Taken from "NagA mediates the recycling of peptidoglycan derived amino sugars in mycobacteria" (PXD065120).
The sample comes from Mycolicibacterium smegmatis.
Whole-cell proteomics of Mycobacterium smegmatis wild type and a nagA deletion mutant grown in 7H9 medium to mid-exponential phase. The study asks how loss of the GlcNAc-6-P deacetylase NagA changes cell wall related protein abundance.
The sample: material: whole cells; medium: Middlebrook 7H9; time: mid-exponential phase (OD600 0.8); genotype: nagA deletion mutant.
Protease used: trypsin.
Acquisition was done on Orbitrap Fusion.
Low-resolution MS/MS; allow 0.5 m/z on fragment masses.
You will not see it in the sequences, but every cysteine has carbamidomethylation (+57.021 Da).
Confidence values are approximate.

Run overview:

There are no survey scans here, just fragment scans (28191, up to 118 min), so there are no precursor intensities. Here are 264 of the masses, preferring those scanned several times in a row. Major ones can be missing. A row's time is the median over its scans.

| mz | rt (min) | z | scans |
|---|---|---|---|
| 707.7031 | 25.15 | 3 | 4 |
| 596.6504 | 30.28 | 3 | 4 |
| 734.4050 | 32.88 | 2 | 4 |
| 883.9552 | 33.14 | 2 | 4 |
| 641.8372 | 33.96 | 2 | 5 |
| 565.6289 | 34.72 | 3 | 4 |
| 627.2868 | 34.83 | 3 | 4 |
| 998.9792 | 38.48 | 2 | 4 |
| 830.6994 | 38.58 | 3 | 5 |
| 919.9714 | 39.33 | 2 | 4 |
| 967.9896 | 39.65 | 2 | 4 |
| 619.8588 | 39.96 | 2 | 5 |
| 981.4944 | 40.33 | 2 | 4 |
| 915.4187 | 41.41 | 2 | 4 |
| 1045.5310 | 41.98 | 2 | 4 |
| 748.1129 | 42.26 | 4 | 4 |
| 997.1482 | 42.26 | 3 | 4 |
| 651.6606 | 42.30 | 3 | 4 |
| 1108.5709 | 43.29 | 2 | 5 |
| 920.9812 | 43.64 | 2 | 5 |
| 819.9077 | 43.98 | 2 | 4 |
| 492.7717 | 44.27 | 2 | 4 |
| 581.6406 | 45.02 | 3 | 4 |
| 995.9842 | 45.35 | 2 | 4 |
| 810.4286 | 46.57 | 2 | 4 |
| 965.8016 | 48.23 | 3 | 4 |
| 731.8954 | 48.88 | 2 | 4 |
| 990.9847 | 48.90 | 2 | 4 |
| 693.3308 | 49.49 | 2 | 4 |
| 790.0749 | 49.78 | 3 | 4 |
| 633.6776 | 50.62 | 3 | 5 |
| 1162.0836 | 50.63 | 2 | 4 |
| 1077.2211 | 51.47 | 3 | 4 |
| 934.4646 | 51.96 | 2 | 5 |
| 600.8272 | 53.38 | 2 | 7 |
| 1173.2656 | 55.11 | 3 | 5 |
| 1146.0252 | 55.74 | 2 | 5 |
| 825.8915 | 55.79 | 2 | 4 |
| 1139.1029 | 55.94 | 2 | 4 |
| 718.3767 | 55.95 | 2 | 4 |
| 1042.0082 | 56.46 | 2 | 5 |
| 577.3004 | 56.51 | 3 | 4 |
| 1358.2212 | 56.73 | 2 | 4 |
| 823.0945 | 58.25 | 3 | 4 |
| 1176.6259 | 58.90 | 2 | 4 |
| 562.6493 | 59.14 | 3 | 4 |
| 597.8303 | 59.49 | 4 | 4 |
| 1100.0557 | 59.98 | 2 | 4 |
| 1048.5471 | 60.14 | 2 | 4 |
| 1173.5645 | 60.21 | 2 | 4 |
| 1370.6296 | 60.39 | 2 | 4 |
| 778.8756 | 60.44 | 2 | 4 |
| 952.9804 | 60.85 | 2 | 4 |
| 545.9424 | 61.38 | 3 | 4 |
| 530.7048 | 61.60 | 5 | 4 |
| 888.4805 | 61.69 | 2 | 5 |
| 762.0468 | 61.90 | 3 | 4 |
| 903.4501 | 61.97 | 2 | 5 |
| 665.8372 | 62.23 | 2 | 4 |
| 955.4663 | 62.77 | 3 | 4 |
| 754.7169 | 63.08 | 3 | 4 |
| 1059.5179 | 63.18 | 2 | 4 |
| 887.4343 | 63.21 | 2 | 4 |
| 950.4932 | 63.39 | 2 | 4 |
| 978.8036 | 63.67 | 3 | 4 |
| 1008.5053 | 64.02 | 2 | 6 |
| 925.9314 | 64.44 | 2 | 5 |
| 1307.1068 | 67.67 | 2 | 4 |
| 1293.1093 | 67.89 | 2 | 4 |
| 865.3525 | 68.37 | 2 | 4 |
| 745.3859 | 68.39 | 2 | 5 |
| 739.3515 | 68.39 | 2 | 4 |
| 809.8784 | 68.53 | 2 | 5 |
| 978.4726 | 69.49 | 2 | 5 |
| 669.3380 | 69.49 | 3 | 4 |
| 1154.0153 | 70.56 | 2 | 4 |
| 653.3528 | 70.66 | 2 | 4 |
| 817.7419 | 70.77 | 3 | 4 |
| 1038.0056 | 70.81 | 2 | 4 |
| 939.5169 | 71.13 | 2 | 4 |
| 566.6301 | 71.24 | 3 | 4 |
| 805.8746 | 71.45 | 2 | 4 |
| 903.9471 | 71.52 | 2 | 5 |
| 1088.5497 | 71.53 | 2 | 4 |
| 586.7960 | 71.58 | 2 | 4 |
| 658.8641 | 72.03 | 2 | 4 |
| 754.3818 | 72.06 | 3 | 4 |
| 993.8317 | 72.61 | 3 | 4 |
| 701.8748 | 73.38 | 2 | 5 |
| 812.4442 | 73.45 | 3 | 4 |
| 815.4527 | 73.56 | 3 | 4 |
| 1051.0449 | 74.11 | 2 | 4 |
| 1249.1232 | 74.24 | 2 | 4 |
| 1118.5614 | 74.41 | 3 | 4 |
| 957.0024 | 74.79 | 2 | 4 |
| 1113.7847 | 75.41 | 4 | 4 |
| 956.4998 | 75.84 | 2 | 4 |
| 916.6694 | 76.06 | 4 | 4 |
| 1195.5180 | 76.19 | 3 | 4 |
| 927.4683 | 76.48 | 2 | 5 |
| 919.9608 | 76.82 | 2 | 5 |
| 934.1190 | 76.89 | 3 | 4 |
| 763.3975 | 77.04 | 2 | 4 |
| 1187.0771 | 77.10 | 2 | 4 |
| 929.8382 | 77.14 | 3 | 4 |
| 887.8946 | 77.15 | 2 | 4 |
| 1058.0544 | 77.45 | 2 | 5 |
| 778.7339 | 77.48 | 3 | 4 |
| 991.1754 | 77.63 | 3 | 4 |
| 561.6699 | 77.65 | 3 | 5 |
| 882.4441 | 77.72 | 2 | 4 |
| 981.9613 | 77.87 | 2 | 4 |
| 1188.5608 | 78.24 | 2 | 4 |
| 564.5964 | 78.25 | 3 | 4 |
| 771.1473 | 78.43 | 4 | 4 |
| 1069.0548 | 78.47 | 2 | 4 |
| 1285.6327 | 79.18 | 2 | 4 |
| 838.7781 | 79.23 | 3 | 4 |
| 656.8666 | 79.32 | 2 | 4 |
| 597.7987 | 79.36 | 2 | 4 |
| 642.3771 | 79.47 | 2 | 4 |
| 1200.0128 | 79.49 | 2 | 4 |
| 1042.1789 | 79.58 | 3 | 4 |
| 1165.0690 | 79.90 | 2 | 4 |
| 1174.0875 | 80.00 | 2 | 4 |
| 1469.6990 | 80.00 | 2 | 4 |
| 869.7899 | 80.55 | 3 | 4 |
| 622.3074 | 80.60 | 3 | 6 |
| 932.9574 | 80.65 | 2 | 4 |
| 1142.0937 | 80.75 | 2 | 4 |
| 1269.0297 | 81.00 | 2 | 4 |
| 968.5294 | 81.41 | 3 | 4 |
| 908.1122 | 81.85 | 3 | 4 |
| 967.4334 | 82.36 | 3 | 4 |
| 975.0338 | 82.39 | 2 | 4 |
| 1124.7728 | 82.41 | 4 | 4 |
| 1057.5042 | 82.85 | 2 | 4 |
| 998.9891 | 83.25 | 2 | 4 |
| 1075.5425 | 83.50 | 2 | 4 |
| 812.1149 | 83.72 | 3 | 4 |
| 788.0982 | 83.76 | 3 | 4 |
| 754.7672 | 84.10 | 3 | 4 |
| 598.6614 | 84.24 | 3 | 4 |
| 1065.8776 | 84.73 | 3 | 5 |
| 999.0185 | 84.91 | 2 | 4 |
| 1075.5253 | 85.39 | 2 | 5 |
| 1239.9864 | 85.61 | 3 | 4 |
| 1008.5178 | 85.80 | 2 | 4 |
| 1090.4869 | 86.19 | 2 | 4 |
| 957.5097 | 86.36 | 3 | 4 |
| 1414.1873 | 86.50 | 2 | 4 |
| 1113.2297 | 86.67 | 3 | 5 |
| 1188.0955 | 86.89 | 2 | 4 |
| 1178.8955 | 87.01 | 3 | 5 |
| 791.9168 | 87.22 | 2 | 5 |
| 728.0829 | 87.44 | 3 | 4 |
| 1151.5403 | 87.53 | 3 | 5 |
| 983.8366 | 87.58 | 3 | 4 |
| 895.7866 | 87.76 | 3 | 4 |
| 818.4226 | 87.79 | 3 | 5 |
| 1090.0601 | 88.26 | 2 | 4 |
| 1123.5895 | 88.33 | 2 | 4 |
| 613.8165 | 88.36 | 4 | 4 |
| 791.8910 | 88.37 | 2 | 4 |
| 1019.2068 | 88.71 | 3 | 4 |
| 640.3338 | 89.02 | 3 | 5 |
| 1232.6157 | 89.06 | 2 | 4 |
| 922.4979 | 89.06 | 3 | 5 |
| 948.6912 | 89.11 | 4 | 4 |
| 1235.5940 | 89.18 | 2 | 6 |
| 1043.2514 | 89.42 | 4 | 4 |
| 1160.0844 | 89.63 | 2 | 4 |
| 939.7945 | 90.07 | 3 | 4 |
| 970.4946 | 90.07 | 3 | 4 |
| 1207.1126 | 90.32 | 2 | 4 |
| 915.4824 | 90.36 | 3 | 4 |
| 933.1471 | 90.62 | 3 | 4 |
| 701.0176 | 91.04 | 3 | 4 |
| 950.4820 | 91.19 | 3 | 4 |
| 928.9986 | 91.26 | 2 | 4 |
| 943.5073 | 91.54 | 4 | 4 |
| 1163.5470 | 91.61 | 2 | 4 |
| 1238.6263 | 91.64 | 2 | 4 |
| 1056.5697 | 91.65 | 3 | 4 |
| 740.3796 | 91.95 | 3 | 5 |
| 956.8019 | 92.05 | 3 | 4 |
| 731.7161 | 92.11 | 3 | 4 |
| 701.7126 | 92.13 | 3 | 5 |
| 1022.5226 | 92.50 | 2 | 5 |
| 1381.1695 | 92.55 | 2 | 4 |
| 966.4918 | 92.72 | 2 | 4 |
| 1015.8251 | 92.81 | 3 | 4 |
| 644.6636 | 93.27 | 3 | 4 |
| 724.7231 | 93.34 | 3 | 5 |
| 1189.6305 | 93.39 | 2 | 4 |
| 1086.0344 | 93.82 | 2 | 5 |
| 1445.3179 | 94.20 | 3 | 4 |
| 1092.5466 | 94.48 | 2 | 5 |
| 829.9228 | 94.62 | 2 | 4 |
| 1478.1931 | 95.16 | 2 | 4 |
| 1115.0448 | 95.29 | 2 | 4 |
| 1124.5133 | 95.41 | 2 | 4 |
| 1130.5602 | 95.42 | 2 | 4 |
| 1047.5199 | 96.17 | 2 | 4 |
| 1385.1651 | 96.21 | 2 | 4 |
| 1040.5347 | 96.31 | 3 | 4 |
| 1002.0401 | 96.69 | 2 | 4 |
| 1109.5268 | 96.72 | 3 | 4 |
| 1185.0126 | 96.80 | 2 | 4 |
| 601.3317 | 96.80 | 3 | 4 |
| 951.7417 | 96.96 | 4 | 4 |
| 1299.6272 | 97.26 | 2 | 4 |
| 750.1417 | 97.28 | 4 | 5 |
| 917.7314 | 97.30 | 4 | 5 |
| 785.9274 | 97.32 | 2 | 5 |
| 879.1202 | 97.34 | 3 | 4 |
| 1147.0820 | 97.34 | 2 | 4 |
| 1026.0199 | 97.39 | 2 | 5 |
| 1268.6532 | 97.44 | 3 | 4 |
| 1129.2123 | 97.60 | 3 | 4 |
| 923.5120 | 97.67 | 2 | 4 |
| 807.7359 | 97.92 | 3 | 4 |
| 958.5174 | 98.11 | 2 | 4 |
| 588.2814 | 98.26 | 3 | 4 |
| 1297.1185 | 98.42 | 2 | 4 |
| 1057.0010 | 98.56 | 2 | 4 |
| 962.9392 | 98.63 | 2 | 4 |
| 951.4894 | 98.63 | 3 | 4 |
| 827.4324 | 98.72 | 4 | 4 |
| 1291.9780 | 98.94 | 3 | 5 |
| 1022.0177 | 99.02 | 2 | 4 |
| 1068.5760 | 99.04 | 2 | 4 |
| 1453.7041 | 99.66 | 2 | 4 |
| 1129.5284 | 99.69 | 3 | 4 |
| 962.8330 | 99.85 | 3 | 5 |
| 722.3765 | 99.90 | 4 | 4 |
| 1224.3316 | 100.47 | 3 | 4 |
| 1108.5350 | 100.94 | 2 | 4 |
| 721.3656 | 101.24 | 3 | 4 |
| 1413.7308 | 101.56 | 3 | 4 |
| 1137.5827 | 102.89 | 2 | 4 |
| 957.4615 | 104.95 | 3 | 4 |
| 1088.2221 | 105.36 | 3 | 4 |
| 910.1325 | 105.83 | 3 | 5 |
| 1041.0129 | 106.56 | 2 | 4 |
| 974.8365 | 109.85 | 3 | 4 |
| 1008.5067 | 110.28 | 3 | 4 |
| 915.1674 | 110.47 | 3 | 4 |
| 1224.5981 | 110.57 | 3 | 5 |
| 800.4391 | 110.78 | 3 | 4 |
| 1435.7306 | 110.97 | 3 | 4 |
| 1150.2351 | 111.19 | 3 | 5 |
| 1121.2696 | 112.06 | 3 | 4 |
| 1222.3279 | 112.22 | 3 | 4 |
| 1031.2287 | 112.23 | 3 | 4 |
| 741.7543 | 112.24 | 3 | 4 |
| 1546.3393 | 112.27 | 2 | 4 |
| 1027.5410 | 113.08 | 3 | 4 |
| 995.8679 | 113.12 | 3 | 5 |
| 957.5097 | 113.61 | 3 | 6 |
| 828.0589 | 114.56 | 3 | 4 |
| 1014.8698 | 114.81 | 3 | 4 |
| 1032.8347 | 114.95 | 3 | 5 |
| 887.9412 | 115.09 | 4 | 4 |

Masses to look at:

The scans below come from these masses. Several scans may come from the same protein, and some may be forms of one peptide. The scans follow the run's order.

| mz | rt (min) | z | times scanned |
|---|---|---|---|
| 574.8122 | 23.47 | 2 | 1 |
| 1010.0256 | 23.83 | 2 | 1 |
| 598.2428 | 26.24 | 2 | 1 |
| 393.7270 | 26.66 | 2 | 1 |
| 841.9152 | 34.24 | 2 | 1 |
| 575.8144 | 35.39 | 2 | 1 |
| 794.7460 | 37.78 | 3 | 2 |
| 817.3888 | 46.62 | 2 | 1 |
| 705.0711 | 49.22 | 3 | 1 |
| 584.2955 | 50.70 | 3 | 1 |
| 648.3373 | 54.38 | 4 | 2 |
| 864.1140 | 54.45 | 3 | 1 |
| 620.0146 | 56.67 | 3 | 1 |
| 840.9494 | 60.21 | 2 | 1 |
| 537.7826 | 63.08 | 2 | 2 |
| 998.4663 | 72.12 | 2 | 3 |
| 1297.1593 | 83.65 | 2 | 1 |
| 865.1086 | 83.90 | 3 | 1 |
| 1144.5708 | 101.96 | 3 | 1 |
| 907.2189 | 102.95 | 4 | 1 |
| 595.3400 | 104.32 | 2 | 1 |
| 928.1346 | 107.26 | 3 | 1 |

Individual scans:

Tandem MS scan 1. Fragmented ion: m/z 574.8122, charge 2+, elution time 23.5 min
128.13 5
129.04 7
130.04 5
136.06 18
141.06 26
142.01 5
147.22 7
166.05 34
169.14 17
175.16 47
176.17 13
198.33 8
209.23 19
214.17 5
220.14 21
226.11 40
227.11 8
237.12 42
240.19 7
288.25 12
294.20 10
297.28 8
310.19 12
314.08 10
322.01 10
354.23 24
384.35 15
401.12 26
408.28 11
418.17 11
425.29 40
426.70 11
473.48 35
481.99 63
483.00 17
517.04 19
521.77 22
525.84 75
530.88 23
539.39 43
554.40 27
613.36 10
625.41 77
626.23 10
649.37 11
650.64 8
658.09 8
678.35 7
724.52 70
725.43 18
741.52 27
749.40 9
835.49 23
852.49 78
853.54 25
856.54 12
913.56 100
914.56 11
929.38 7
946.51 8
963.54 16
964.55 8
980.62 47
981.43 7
Match: APQQVAEHLR - secure
Protein: HAD-superfamily hydrolase, subfamily IIA (MSMEI_3664, I7GAE4)
Peak assignments:
* 175.16 = y1
* 288.25 = y2
* 554.40 = y4
* 625.41 = y5
* 724.52 = y6
* 852.49 = y7
* 980.62 = y8
* 539.39 = y9^2
* 169.14 = b2
* 297.28 = b3
* 835.49 = y7-NH3
* 963.54 = y8-NH3
* 408.28 = b4-NH3 or y3-NH3
* 425.29 = y3 or b4
* 626.23 = y5 13C
* 725.43 = y6 13C
* 853.54 = y7 13C
* 964.55 = y8-NH3 13C
* 981.43 = y8 13C

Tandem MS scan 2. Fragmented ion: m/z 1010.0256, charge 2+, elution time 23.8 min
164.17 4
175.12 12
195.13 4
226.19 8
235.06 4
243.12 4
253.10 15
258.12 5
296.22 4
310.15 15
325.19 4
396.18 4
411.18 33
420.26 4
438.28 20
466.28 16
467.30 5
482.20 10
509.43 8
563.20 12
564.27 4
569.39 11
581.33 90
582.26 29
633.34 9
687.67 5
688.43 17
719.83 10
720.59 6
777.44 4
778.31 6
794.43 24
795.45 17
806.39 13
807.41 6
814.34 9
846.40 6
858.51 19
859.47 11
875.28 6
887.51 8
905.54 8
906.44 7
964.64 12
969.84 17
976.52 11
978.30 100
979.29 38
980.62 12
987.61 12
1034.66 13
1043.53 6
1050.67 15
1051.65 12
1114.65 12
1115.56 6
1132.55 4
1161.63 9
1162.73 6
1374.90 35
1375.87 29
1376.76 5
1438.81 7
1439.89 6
Match: VATGHDPQVAGKPQPTLM[+15.9949]R - secure
Protein: HAD-superfamily hydrolase, subfamily IIA (MSMEI_3664, I7GAE4)
Peak assignments:
* 175.12 = y1
* 633.34 = y5
* 858.51 = y7
* 1043.53 = y9
* 1114.65 = y10
* 1438.81 = y13
* 777.44 = y14^2
* 466.28 = b5
* 581.33 = b6
* 806.39 = b8
* 905.54 = b9
* 976.52 = b10
* 1161.63 = b12
* 563.20 = b6-H2O
* 887.51 = b9-H2O
* 438.28 = a5
* 778.31 = a8
* 467.30 = b5 13C
* 582.26 = b6 13C
* 807.41 = b8 13C
* 859.47 = y7 13C
* 1115.56 = y10 13C
* 1162.73 = b12 13C
* 1439.89 = y13 13C

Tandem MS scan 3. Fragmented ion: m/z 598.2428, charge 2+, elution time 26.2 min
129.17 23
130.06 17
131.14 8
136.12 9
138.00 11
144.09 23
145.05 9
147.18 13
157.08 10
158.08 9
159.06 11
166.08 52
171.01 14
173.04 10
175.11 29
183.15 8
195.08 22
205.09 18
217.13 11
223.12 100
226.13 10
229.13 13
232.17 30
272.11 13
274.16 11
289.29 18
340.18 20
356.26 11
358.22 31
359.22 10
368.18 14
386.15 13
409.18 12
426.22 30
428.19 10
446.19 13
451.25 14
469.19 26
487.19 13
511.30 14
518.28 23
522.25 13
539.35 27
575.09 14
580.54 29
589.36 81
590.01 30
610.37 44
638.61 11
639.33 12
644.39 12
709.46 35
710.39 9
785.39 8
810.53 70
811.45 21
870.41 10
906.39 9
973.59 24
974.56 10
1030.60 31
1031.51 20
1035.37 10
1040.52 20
Match: EEVEEM[+15.9949]EER - secure
Protein: ATP-dependent helicase HrpA (MSMEI_6410, I7GFY2)
Peak assignments:
* 175.11 = y1
* 709.46 = y5
* 358.22 = b3
* 487.19 = b4
* 340.18 = b3-H2O
* 589.36 = precursor-H2O^2
* 359.22 = b3 13C
* 710.39 = y5 13C

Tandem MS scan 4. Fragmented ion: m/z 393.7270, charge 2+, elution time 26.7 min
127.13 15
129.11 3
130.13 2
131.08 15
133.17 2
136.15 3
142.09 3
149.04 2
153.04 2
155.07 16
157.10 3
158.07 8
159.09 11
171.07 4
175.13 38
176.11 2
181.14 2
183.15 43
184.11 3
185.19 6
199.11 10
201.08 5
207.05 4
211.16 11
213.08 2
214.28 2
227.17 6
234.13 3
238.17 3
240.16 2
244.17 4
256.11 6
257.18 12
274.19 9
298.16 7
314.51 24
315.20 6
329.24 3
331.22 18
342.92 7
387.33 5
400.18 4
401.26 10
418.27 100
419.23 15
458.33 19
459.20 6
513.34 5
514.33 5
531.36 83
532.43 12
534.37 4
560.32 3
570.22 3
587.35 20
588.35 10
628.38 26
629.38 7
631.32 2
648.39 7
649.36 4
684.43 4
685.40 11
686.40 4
Match: TGPLSGVR - secure
Protein: Alpha-methylacyl-CoA racemase (far, I7G8P8)
Peak assignments:
* 175.13 = y1
* 274.19 = y2
* 331.22 = y3
* 418.27 = y4
* 531.36 = y5
* 628.38 = y6
* 685.40 = y7
* 159.09 = b2
* 256.11 = b3
* 157.10 = y1-H2O
* 158.07 = y1-NH3
* 400.18 = y4-H2O
* 401.26 = y4-NH3
* 238.17 = b3-H2O
* 131.08 = a2
* 257.18 = y2-NH3 or y5-H2O^2
* 419.23 = y4 13C
* 532.43 = y5 13C
* 629.38 = y6 13C
* 686.40 = y7 13C

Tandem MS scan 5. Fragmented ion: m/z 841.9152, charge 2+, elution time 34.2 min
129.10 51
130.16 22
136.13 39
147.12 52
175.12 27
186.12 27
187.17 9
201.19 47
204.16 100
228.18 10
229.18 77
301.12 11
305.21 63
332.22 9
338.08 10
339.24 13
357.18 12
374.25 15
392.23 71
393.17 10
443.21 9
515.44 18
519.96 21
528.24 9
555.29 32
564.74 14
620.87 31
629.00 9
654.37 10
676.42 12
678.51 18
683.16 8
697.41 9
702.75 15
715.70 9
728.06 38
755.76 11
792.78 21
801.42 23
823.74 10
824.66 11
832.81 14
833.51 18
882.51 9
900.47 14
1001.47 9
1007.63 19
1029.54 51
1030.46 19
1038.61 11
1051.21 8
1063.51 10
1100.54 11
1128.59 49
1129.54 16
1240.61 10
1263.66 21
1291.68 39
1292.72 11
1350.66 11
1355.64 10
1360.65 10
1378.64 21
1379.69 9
Match: VEVDSDRVEVYSTGK - secure
Protein: HAD-superfamily hydrolase, subfamily IIA (MSMEI_3664, I7GAE4)
Peak assignments:
* 147.12 = y1
* 204.16 = y2
* 305.21 = y3
* 392.23 = y4
* 555.29 = y5
* 654.37 = y6
* 882.51 = y8
* 1038.61 = y9
* 519.96 = y9^2
* 1240.61 = y11
* 620.87 = y11^2
* 1355.64 = y12
* 678.51 = y12^2
* 728.06 = y13^2
* 229.18 = b2
* 443.21 = b4
* 801.42 = b7
* 900.47 = b8
* 1029.54 = b9
* 515.44 = b9^2
* 1128.59 = b10
* 1291.68 = b11
* 1378.64 = b12
* 129.10 = y1-H2O
* 186.12 = y2-H2O
* 374.25 = y4-H2O
* 1360.65 = b12-H2O
* 201.19 = a2
* 1001.47 = a9
* 1100.54 = a10
* 1263.66 = a11
* 1350.66 = a12
* 832.81 = precursor-H2O^2
* 136.13 = immonium Y
* 393.17 = y4 13C
* 1030.46 = b9 13C
* 1129.54 = b10 13C
* 1292.72 = b11 13C
* 1379.69 = b12 13C

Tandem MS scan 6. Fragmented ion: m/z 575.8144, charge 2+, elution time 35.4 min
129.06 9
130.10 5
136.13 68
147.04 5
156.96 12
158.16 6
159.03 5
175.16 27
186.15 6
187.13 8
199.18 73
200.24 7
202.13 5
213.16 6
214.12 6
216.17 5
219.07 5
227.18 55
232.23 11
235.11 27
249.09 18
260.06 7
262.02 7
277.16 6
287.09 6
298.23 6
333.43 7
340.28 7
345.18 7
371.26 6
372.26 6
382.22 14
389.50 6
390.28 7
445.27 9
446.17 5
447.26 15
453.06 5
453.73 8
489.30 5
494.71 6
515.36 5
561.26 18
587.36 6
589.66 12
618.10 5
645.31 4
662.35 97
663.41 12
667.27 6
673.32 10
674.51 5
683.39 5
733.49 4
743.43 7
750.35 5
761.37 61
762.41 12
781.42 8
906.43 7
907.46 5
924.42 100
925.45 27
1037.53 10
Match: LLYVTNNASR - secure
Protein: HAD-superfamily hydrolase, subfamily IIA (MSMEI_3664, I7GAE4)
Peak assignments:
* 175.16 = y1
* 262.02 = y2
* 447.26 = y4
* 561.26 = y5
* 662.35 = y6
* 761.37 = y7
* 924.42 = y8
* 1037.53 = y9
* 227.18 = b2
* 390.28 = b3
* 489.30 = b4
* 645.31 = y6-NH3
* 743.43 = y7-H2O
* 906.43 = y8-H2O
* 453.73 = y8-H2O^2
* 372.26 = b3-H2O
* 199.18 = a2
* 136.13 = immonium Y
* 663.41 = y6 13C
* 762.41 = y7 13C
* 925.45 = y8 13C

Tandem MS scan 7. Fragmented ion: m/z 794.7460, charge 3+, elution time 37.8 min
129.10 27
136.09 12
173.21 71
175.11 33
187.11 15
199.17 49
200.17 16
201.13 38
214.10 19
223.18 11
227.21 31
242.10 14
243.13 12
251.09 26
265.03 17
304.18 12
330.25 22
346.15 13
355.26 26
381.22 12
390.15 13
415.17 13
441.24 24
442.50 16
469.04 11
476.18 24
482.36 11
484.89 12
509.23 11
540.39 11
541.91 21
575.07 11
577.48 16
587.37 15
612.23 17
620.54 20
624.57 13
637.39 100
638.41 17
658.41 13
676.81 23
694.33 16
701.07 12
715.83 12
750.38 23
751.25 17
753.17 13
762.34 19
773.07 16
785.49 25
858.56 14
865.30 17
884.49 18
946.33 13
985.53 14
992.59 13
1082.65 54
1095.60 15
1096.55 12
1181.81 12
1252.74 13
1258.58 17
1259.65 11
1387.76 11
Match: IIQISSM[+15.9949]GGQVAVPTHSAYHAAK - probable
Protein: Short-chain dehydrogenase/reductase SDR (MSMEI_3370, I7FM94)
Peak assignments:
* 884.49 = y8
* 985.53 = y9
* 1082.65 = y10
* 541.91 = y10^2
* 1181.81 = y11
* 1252.74 = y12
* 227.21 = b2
* 355.26 = b3
* 750.38 = b15^2
* 129.10 = y1-H2O
* 201.13 = y2-NH3
* 199.17 = a2
* 676.81 = y13^2 or y20^3
* 136.09 = immonium Y

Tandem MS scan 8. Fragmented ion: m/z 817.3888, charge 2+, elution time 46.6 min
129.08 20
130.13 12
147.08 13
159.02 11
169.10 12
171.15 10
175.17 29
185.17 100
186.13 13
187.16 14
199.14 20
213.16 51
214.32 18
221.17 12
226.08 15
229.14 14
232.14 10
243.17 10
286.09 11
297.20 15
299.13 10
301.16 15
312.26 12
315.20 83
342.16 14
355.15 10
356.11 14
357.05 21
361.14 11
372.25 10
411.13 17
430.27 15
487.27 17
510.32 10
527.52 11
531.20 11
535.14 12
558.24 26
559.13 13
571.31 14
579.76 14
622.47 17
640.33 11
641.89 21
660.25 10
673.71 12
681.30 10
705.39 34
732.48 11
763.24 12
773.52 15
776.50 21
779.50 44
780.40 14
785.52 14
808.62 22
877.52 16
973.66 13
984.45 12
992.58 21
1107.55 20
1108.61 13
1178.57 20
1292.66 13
Match: VLENADDTAFAGDPAK - secure
Protein: Short-chain dehydrogenase/reductase SDR (MSMEI_3370, I7FM94)
Peak assignments:
* 147.08 = y1
* 315.20 = y3
* 430.27 = y4
* 487.27 = y5
* 558.24 = y6
* 705.39 = y7
* 776.50 = y8
* 877.52 = y9
* 992.58 = y10
* 1107.55 = y11
* 1178.57 = y12
* 1292.66 = y13
* 213.16 = b2
* 342.16 = b3
* 129.08 = y1-H2O
* 297.20 = y3-H2O
* 510.32 = b5-NH3
* 185.17 = a2
* 808.62 = precursor-H2O^2
* 1108.61 = y11 13C

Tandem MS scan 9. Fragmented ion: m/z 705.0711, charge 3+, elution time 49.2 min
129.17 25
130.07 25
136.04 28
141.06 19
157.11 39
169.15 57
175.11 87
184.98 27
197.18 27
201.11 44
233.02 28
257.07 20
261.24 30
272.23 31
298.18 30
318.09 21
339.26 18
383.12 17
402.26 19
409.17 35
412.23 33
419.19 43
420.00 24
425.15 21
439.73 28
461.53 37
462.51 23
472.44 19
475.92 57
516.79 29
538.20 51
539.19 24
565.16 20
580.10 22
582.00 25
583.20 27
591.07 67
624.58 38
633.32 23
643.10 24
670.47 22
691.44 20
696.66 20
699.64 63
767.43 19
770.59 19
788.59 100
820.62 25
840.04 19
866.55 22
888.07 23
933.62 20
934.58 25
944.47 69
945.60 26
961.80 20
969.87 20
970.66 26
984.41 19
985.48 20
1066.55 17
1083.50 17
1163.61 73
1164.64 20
Match: VRRPGGLTLPAENVDLLHR - probable
Protein: Alpha-methylacyl-CoA racemase (far, I7G8P8)
Peak assignments:
* 175.11 = y1
* 425.15 = y3
* 538.20 = y4
* 866.55 = y7
* 1066.55 = y9
* 1163.61 = y10
* 516.79 = y14^3
* 412.23 = b3
* 419.19 = b8^2
* 475.92 = b9^2
* 624.58 = b12^2
* 788.59 = b15^2
* 157.11 = y1-H2O
* 539.19 = y4 13C
* 1164.64 = y10 13C

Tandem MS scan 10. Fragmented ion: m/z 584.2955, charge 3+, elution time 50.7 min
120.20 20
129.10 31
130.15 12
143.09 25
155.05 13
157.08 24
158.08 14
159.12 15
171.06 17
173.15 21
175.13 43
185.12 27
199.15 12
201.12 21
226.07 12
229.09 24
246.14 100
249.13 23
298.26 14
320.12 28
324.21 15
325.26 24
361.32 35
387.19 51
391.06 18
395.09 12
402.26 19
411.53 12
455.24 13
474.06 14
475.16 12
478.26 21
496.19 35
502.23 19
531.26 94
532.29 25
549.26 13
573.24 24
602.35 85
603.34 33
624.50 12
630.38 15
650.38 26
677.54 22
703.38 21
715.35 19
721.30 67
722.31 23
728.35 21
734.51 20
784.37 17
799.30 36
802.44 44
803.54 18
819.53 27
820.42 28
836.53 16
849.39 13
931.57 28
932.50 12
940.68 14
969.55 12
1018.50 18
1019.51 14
Match: GHEATPGAVESLAGLDAR - secure
Protein: HAD-superfamily hydrolase, subfamily IIA (MSMEI_3664, I7GAE4)
Peak assignments:
* 175.13 = y1
* 246.14 = y2
* 531.26 = y5
* 602.35 = y6
* 715.35 = y7
* 802.44 = y8
* 931.57 = y9
* 324.21 = b3
* 395.09 = b4
* 496.19 = b5
* 650.38 = b7
* 721.30 = b8
* 820.42 = b9
* 157.08 = y1-H2O
* 229.09 = y2-NH3
* 478.26 = b5-H2O
* 1018.50 = b11-H2O
* 630.38 = b14-H2O^2
* 361.32 = y3 or b8^2
* 532.29 = y5 13C
* 603.34 = y6 13C
* 722.31 = b8 13C
* 803.54 = y8 13C
* 932.50 = y9 13C
* 1019.51 = b11-H2O 13C

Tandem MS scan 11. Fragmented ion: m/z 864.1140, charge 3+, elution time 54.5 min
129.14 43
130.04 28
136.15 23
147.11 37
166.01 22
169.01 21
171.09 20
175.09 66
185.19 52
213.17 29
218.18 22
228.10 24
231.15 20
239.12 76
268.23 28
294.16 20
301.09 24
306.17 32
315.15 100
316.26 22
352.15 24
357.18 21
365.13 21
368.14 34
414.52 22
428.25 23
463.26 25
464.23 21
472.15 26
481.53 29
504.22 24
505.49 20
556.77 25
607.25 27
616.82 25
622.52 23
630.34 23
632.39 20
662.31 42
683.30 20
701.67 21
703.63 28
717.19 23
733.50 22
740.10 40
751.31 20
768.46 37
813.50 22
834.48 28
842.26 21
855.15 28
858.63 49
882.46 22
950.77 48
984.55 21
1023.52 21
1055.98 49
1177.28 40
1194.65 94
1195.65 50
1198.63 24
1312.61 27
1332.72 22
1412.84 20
Match: HTELPIHGVQFHPESILTQGGHR - secure
Protein: Anthranilate synthase component II trpG (trpG, I7FCA3)
Peak assignments:
* 175.09 = y1
* 768.46 = y7
* 1194.65 = y11
* 740.10 = y13^2
* 950.77 = y17^2
* 1055.98 = y19^2
* 239.12 = b2
* 368.14 = b3
* 984.55 = b9
* 556.77 = b10^2
* 630.34 = b11^2
* 294.16 = y2-H2O
* 352.15 = y3-NH3
* 751.31 = y7-NH3
* 463.26 = b4-H2O
* 1195.65 = y11 13C

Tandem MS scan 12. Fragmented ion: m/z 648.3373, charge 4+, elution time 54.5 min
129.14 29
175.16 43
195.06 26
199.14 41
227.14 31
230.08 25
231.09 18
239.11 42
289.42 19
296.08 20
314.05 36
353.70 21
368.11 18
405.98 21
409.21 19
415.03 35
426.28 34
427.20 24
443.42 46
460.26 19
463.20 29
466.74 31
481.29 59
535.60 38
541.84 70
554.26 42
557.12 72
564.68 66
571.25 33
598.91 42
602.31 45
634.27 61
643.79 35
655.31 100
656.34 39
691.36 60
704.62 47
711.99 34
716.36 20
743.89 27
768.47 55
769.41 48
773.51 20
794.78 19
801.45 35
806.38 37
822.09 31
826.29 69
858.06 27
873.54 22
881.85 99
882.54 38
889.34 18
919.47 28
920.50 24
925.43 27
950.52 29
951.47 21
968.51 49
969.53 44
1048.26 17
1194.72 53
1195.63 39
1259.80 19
Same neutral mass as scan 11, in a different charge state and at about the same time. The peaks in common include scan 11's b2, b3, y1, y7 and y11.
Match: HTELPIHGVQFHPESILTQGGHR - secure
Protein: Anthranilate synthase component II trpG (trpG, I7FCA3)
Peak assignments:
* 175.16 = y1
* 426.28 = y4
* 554.26 = y5
* 655.31 = y6
* 768.47 = y7
* 968.51 = y9
* 1194.72 = y11
* 881.85 = y16^2
* 634.27 = y17^3
* 239.11 = b2
* 368.11 = b3
* 481.29 = b4
* 691.36 = b6
* 415.03 = b7^2
* 443.42 = b8^2
* 1259.80 = b11
* 541.84 = b14^3
* 806.38 = b22^3
* 409.21 = y4-NH3
* 463.20 = b4-H2O
* 950.52 = y17^2 or y9-H2O
* 656.34 = y6 13C
* 1195.63 = y11 13C

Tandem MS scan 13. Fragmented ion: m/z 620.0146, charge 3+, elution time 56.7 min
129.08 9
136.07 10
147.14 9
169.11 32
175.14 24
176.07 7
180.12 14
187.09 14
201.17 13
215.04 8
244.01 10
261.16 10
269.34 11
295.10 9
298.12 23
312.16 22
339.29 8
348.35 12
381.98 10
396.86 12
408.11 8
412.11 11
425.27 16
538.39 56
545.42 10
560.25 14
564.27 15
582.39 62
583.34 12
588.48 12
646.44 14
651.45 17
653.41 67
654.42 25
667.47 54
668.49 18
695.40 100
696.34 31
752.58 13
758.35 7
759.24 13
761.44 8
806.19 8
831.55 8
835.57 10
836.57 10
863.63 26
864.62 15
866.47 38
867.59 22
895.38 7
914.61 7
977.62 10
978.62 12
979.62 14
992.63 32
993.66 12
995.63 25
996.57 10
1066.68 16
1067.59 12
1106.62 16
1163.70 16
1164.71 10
Compared with scan 9, the neutral mass is about 255.17 Da lighter. Shared peaks include that scan's y1, y3, y4, y7, y9 and y10. Moved by the same mass, divided by the ion's charge: that scan's b9^2 to 348.35 (b7^2 here).
Match: RPGGLTLPAENVDLLHR - secure
Protein: Alpha-methylacyl-CoA racemase (far, I7G8P8)
Peak assignments:
* 175.14 = y1
* 312.16 = y2
* 425.27 = y3
* 538.39 = y4
* 653.41 = y5
* 752.58 = y6
* 866.47 = y7
* 995.63 = y8
* 1066.68 = y9
* 1163.70 = y10
* 695.40 = b7
* 348.35 = b7^2
* 396.86 = b8^2
* 863.63 = b9
* 992.63 = b10
* 1106.62 = b11
* 564.27 = b6-H2O
* 129.08 = a1
* 667.47 = a7
* 582.39 = b6 or y10^2
* 654.42 = y5 13C
* 696.34 = b7 13C
* 864.62 = b9 13C
* 867.59 = y7 13C
* 993.66 = b10 13C
* 996.57 = y8 13C
* 1067.59 = y9 13C
* 1164.71 = y10 13C

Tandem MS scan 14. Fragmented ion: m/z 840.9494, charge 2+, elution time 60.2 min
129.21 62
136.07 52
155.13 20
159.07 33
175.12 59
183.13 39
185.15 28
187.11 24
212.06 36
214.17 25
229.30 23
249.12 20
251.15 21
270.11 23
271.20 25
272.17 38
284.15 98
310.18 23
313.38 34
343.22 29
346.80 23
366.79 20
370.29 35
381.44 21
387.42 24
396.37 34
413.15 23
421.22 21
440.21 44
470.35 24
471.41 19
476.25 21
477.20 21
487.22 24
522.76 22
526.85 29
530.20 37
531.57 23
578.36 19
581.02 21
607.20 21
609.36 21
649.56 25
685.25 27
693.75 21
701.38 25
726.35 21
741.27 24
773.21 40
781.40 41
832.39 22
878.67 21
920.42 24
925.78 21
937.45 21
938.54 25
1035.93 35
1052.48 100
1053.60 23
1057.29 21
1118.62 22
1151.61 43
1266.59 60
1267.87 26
Match: STLIDVDGVAQAAPAPR - secure
Protein: Alpha-methylacyl-CoA racemase (far, I7G8P8)
Peak assignments:
* 175.12 = y1
* 272.17 = y2
* 343.22 = y3
* 440.21 = y4
* 781.40 = y8
* 937.45 = y10
* 1052.48 = y11
* 526.85 = y11^2
* 1151.61 = y12
* 1266.59 = y13
* 530.20 = b5
* 920.42 = y10-NH3
* 284.15 = b3-H2O
* 726.35 = b7-H2O
* 1053.60 = y11 13C

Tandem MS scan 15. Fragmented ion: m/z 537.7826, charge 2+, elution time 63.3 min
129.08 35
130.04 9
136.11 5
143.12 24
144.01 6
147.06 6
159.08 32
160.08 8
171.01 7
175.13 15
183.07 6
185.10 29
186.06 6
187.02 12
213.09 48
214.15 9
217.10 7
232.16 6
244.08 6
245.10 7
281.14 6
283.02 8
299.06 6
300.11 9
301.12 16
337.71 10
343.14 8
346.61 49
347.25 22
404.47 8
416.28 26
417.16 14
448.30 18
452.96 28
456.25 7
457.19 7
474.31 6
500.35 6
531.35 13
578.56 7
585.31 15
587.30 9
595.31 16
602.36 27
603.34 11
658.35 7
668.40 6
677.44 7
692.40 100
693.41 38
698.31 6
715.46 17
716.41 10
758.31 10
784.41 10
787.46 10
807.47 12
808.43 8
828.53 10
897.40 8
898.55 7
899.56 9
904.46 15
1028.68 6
Match: GLPDPFTATR - secure
Protein: Anthranilate synthase component II trpG (trpG, I7FCA3)
Peak assignments:
* 175.13 = y1
* 347.25 = y3
* 448.30 = y4
* 595.31 = y5
* 692.40 = y6
* 346.61 = y6^2
* 807.47 = y7
* 404.47 = y7^2
* 904.46 = y8
* 452.96 = y8^2
* 171.01 = b2
* 337.71 = y6-H2O^2
* 143.12 = a2
* 693.41 = y6 13C
* 808.43 = y7 13C

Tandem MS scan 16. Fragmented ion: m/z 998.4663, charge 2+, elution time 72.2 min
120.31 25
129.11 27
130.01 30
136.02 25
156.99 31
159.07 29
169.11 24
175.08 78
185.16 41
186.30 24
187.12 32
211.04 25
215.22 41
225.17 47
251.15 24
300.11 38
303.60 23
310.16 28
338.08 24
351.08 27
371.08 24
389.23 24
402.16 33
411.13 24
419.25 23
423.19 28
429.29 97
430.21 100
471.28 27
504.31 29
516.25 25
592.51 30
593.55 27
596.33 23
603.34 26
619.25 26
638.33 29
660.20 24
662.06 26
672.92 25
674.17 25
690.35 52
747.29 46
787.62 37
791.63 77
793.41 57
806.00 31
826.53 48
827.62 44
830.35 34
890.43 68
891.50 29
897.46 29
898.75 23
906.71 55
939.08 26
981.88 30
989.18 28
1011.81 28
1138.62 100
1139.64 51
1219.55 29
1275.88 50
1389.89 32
Match: ELGFSGDADDVVTSAQSAAR - probable
Protein: HAD-superfamily hydrolase, subfamily IIA (MSMEI_3664, I7GAE4)
Peak assignments:
* 175.08 = y1
* 603.34 = y6
* 690.35 = y7
* 890.43 = y9
* 1219.55 = y12
* 300.11 = b3
* 156.99 = y1-H2O
* 225.17 = b2-H2O
* 516.25 = b5-H2O
* 215.22 = a2
* 419.25 = a4
* 891.50 = y9 13C

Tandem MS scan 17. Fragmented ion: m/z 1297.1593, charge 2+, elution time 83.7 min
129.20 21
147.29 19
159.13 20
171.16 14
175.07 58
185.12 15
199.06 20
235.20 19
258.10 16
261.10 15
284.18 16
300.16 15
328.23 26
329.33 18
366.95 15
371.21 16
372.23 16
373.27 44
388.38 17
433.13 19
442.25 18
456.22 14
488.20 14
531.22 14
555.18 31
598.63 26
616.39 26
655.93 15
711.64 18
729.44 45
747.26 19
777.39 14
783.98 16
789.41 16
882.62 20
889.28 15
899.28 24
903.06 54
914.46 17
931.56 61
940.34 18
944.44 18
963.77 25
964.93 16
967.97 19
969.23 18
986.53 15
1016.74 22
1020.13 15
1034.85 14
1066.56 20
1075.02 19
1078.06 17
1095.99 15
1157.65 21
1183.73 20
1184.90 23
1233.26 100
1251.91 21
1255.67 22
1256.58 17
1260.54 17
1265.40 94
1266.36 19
Match: VVELGGIGPGPHAAM[+15.9949]M[+15.9949]LSDLGADVVR - probable
Protein: Alpha-methylacyl-CoA racemase (far, I7G8P8)
Peak assignments:
* 175.07 = y1
* 373.27 = y3
* 488.20 = y4
* 616.39 = y6
* 729.44 = y7
* 931.56 = y9
* 963.77 = y19^2
* 1020.13 = y20^2
* 199.06 = b2
* 328.23 = b3
* 555.18 = b6
* 1255.67 = b14
* 914.46 = y9-NH3
* 171.16 = a2
* 300.16 = a3
* 1256.58 = b14 13C

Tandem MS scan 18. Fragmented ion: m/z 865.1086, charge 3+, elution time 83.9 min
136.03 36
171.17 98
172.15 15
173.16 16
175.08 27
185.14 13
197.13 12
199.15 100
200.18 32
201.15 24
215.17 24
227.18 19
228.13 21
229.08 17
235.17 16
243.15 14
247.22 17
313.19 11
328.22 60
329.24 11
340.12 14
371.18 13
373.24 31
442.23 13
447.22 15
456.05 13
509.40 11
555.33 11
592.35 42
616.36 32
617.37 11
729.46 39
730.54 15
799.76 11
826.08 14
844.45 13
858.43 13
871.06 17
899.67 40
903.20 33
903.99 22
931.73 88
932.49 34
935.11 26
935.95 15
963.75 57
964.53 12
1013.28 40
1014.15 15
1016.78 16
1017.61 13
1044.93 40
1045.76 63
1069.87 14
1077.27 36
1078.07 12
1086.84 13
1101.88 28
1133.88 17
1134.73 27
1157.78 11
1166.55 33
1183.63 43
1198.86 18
Same neutral mass as scan 17, at another charge and at about the same time. Shared peaks include scan 17's b2, b3, b6, y1, y3, y6, y7 and y19^2.
Match: VVELGGIGPGPHAAM[+15.9949]M[+15.9949]LSDLGADVVR - secure
Protein: Alpha-methylacyl-CoA racemase (far, I7G8P8)
Peak assignments:
* 175.08 = y1
* 373.24 = y3
* 616.36 = y6
* 729.46 = y7
* 844.45 = y8
* 935.11 = y18^2
* 963.75 = y19^2
* 1077.27 = y22^2
* 1133.88 = y23^2
* 199.15 = b2
* 328.22 = b3
* 555.33 = b6
* 171.17 = a2
* 617.37 = y6 13C
* 730.54 = y7 13C

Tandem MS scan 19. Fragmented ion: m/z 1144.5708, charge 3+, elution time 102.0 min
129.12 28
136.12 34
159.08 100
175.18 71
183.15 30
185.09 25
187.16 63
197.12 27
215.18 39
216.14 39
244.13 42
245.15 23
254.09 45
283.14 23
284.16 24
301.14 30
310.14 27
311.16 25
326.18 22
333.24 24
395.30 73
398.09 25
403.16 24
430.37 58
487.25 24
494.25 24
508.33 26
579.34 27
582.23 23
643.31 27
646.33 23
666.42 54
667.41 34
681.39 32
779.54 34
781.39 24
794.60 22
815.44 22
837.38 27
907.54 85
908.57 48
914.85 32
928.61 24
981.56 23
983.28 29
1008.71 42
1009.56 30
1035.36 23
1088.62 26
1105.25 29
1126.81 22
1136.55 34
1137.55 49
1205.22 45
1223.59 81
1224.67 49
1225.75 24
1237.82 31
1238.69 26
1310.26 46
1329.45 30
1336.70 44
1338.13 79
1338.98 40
Match: ITGWGQDGPLAQTAGHDINYLSQTGALSAIGYR - secure
Protein: Alpha-methylacyl-CoA racemase (far, I7G8P8)
Peak assignments:
* 175.18 = y1
* 395.30 = y3
* 508.33 = y4
* 579.34 = y5
* 666.42 = y6
* 779.54 = y7
* 907.54 = y9
* 1008.71 = y10
* 1136.55 = y11
* 1223.59 = y12
* 1336.70 = y13
* 1338.13 = y26^2
* 215.18 = b2
* 643.31 = b6
* 815.44 = b8
* 1105.25 = b21^2
* 197.12 = b2-H2O
* 187.16 = a2
* 244.13 = a3
* 136.12 = immonium Y
* 159.08 = immonium W
* 908.57 = y9 13C
* 1009.56 = y10 13C

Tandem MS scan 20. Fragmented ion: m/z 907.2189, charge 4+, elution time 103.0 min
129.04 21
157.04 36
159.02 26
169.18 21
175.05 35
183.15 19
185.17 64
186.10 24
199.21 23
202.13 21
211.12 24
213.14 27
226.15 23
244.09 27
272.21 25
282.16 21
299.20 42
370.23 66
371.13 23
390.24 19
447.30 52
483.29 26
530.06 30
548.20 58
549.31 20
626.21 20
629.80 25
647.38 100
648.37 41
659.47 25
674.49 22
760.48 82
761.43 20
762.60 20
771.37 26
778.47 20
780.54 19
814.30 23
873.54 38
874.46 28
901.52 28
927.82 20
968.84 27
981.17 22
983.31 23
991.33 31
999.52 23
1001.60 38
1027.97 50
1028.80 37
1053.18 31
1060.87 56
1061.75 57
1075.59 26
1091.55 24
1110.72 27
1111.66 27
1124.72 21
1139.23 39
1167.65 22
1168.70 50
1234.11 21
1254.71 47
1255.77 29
Match: KDPGDLGPLSVFFFDLLHVDGRDLLDLPTEER - outside chance
Protein: DNA ligase B (ligB, A0QUP1), if the peptide is right
Peak assignments:
* 175.05 = y1
* 244.09 = b2
* 626.21 = b6
* 780.54 = b8
* 447.30 = b9^2
* 157.04 = y1-H2O
* 226.15 = b2-H2O

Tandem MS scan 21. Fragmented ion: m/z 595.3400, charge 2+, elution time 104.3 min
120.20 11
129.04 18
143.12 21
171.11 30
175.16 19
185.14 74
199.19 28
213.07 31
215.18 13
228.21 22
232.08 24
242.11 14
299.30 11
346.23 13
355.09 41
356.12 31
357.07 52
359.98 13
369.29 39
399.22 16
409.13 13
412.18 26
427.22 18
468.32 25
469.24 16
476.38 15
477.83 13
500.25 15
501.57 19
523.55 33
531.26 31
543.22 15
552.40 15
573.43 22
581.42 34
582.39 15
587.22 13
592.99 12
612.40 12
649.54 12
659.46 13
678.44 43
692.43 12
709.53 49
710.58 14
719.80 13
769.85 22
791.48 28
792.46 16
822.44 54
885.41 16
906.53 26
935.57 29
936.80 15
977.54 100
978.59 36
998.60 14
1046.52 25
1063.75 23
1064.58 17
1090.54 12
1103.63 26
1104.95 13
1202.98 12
Match: VLADLFWLGR - secure
Protein: Conserved hypothetical alanine and leucine rich protein (MSMEI_2942, I7G876)
Peak assignments:
* 175.16 = y1
* 232.08 = y2
* 531.26 = y4
* 678.44 = y5
* 791.48 = y6
* 906.53 = y7
* 977.54 = y8
* 1090.54 = y9
* 213.07 = b2
* 399.22 = b4
* 659.46 = b6
* 215.18 = y2-NH3
* 185.14 = a2
* 120.20 = immonium F
* 792.46 = y6 13C
* 978.59 = y8 13C

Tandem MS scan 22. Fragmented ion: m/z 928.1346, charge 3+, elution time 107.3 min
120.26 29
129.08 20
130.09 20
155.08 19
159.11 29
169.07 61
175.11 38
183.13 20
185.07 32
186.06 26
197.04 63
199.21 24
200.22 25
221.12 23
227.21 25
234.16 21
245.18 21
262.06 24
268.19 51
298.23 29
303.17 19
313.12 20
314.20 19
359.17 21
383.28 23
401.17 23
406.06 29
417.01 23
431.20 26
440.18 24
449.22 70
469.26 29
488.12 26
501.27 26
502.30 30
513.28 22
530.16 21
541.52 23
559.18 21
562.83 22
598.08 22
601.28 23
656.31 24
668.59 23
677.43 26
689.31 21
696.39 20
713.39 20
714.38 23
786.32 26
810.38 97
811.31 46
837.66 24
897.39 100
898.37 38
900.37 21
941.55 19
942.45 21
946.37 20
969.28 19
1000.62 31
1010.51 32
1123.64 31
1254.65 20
Match: LATEDAIAQAAADFDGVLLSPGPGTPER - secure
Protein: Anthranilate synthase component II trpG (trpG, I7FCA3)
Peak assignments:
* 175.11 = y1
* 401.17 = y3
* 502.30 = y4
* 559.18 = y5
* 656.31 = y6
* 713.39 = y7
* 810.38 = y8
* 897.39 = y9
* 449.22 = y9^2
* 1010.51 = y10
* 1123.64 = y11
* 900.37 = y18^2
* 185.07 = b2
* 530.16 = b5
* 601.28 = b6
* 714.38 = b7
* 268.19 = b3-H2O
* 696.39 = b7-H2O or y7-NH3
* 811.31 = y8 13C
* 898.37 = y9 13C

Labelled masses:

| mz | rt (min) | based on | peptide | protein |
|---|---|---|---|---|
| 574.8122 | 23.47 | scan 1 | APQQVAEHLR | HAD-superfamily hydrolase, subfamily IIA (I7GAE4) |
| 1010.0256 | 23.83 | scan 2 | VATGHDPQVAGKPQPTLM[+15.9949]R | HAD-superfamily hydrolase, subfamily IIA (I7GAE4) |
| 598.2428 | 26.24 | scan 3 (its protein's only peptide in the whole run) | EEVEEM[+15.9949]EER | ATP-dependent helicase HrpA (I7GFY2) (rests on one peptide) |
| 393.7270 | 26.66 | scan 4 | TGPLSGVR | far |
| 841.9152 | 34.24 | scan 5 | VEVDSDRVEVYSTGK | HAD-superfamily hydrolase, subfamily IIA (I7GAE4) |
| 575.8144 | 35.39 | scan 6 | LLYVTNNASR | HAD-superfamily hydrolase, subfamily IIA (I7GAE4) |
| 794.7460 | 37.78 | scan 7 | IIQISSM[+15.9949]GGQVAVPTHSAYHAAK | Short-chain dehydrogenase/reductase SDR (I7FM94) |
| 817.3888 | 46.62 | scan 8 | VLENADDTAFAGDPAK | Short-chain dehydrogenase/reductase SDR (I7FM94) |
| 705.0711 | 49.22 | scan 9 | VRRPGGLTLPAENVDLLHR | far |
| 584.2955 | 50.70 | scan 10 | GHEATPGAVESLAGLDAR | HAD-superfamily hydrolase, subfamily IIA (I7GAE4) |
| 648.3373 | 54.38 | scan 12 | HTELPIHGVQFHPESILTQGGHR | trpG |
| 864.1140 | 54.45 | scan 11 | HTELPIHGVQFHPESILTQGGHR | trpG |
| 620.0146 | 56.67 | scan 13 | RPGGLTLPAENVDLLHR | far |
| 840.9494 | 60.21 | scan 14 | STLIDVDGVAQAAPAPR | far |
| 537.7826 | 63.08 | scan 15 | GLPDPFTATR | trpG |
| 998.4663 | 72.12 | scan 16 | ELGFSGDADDVVTSAQSAAR | HAD-superfamily hydrolase, subfamily IIA (I7GAE4) |
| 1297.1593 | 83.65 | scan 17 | VVELGGIGPGPHAAM[+15.9949]M[+15.9949]LSDLGADVVR | far |
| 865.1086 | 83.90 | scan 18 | VVELGGIGPGPHAAM[+15.9949]M[+15.9949]LSDLGADVVR | far |
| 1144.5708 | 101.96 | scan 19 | ITGWGQDGPLAQTAGHDINYLSQTGALSAIGYR | far |
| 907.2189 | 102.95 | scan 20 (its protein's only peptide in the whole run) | KDPGDLGPLSVFFFDLLHVDGRDLLDLPTEER (only a guess) | ligB, if the peptide is right (rests on one peptide) |
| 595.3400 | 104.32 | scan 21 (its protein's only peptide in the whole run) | VLADLFWLGR | Conserved hypothetical alanine and leucine rich protein (I7G876) (rests on one peptide) |
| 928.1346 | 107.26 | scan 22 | LATEDAIAQAAADFDGVLLSPGPGTPER | trpG |

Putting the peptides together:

- Scans 1, 2, 5, 6, 10 and 16: 6 peptides of HAD-superfamily hydrolase, subfamily IIA (MSMEI_3664, I7GAE4). These scans cover residues 22-79, 175-193 and 274-288 of its 342 residues.
- Scans 4, 9, 13, 14, 17, 18 and 19: 6 peptides of Alpha-methylacyl-CoA racemase (far, I7G8P8). These scans cover residues 4-56, 113-145 and 319-335 of its 360 residues.
- Scans 7 and 8: 2 peptides of Short-chain dehydrogenase/reductase SDR (MSMEI_3370, I7FM94). These scans cover residues 136-158 and 215-230 of its 283 residues.
- Scans 11, 12, 15 and 22: 3 peptides of Anthranilate synthase component II trpG (trpG, I7FCA3). These scans cover residues 37-64, 124-133 and 164-186 of its 224 residues.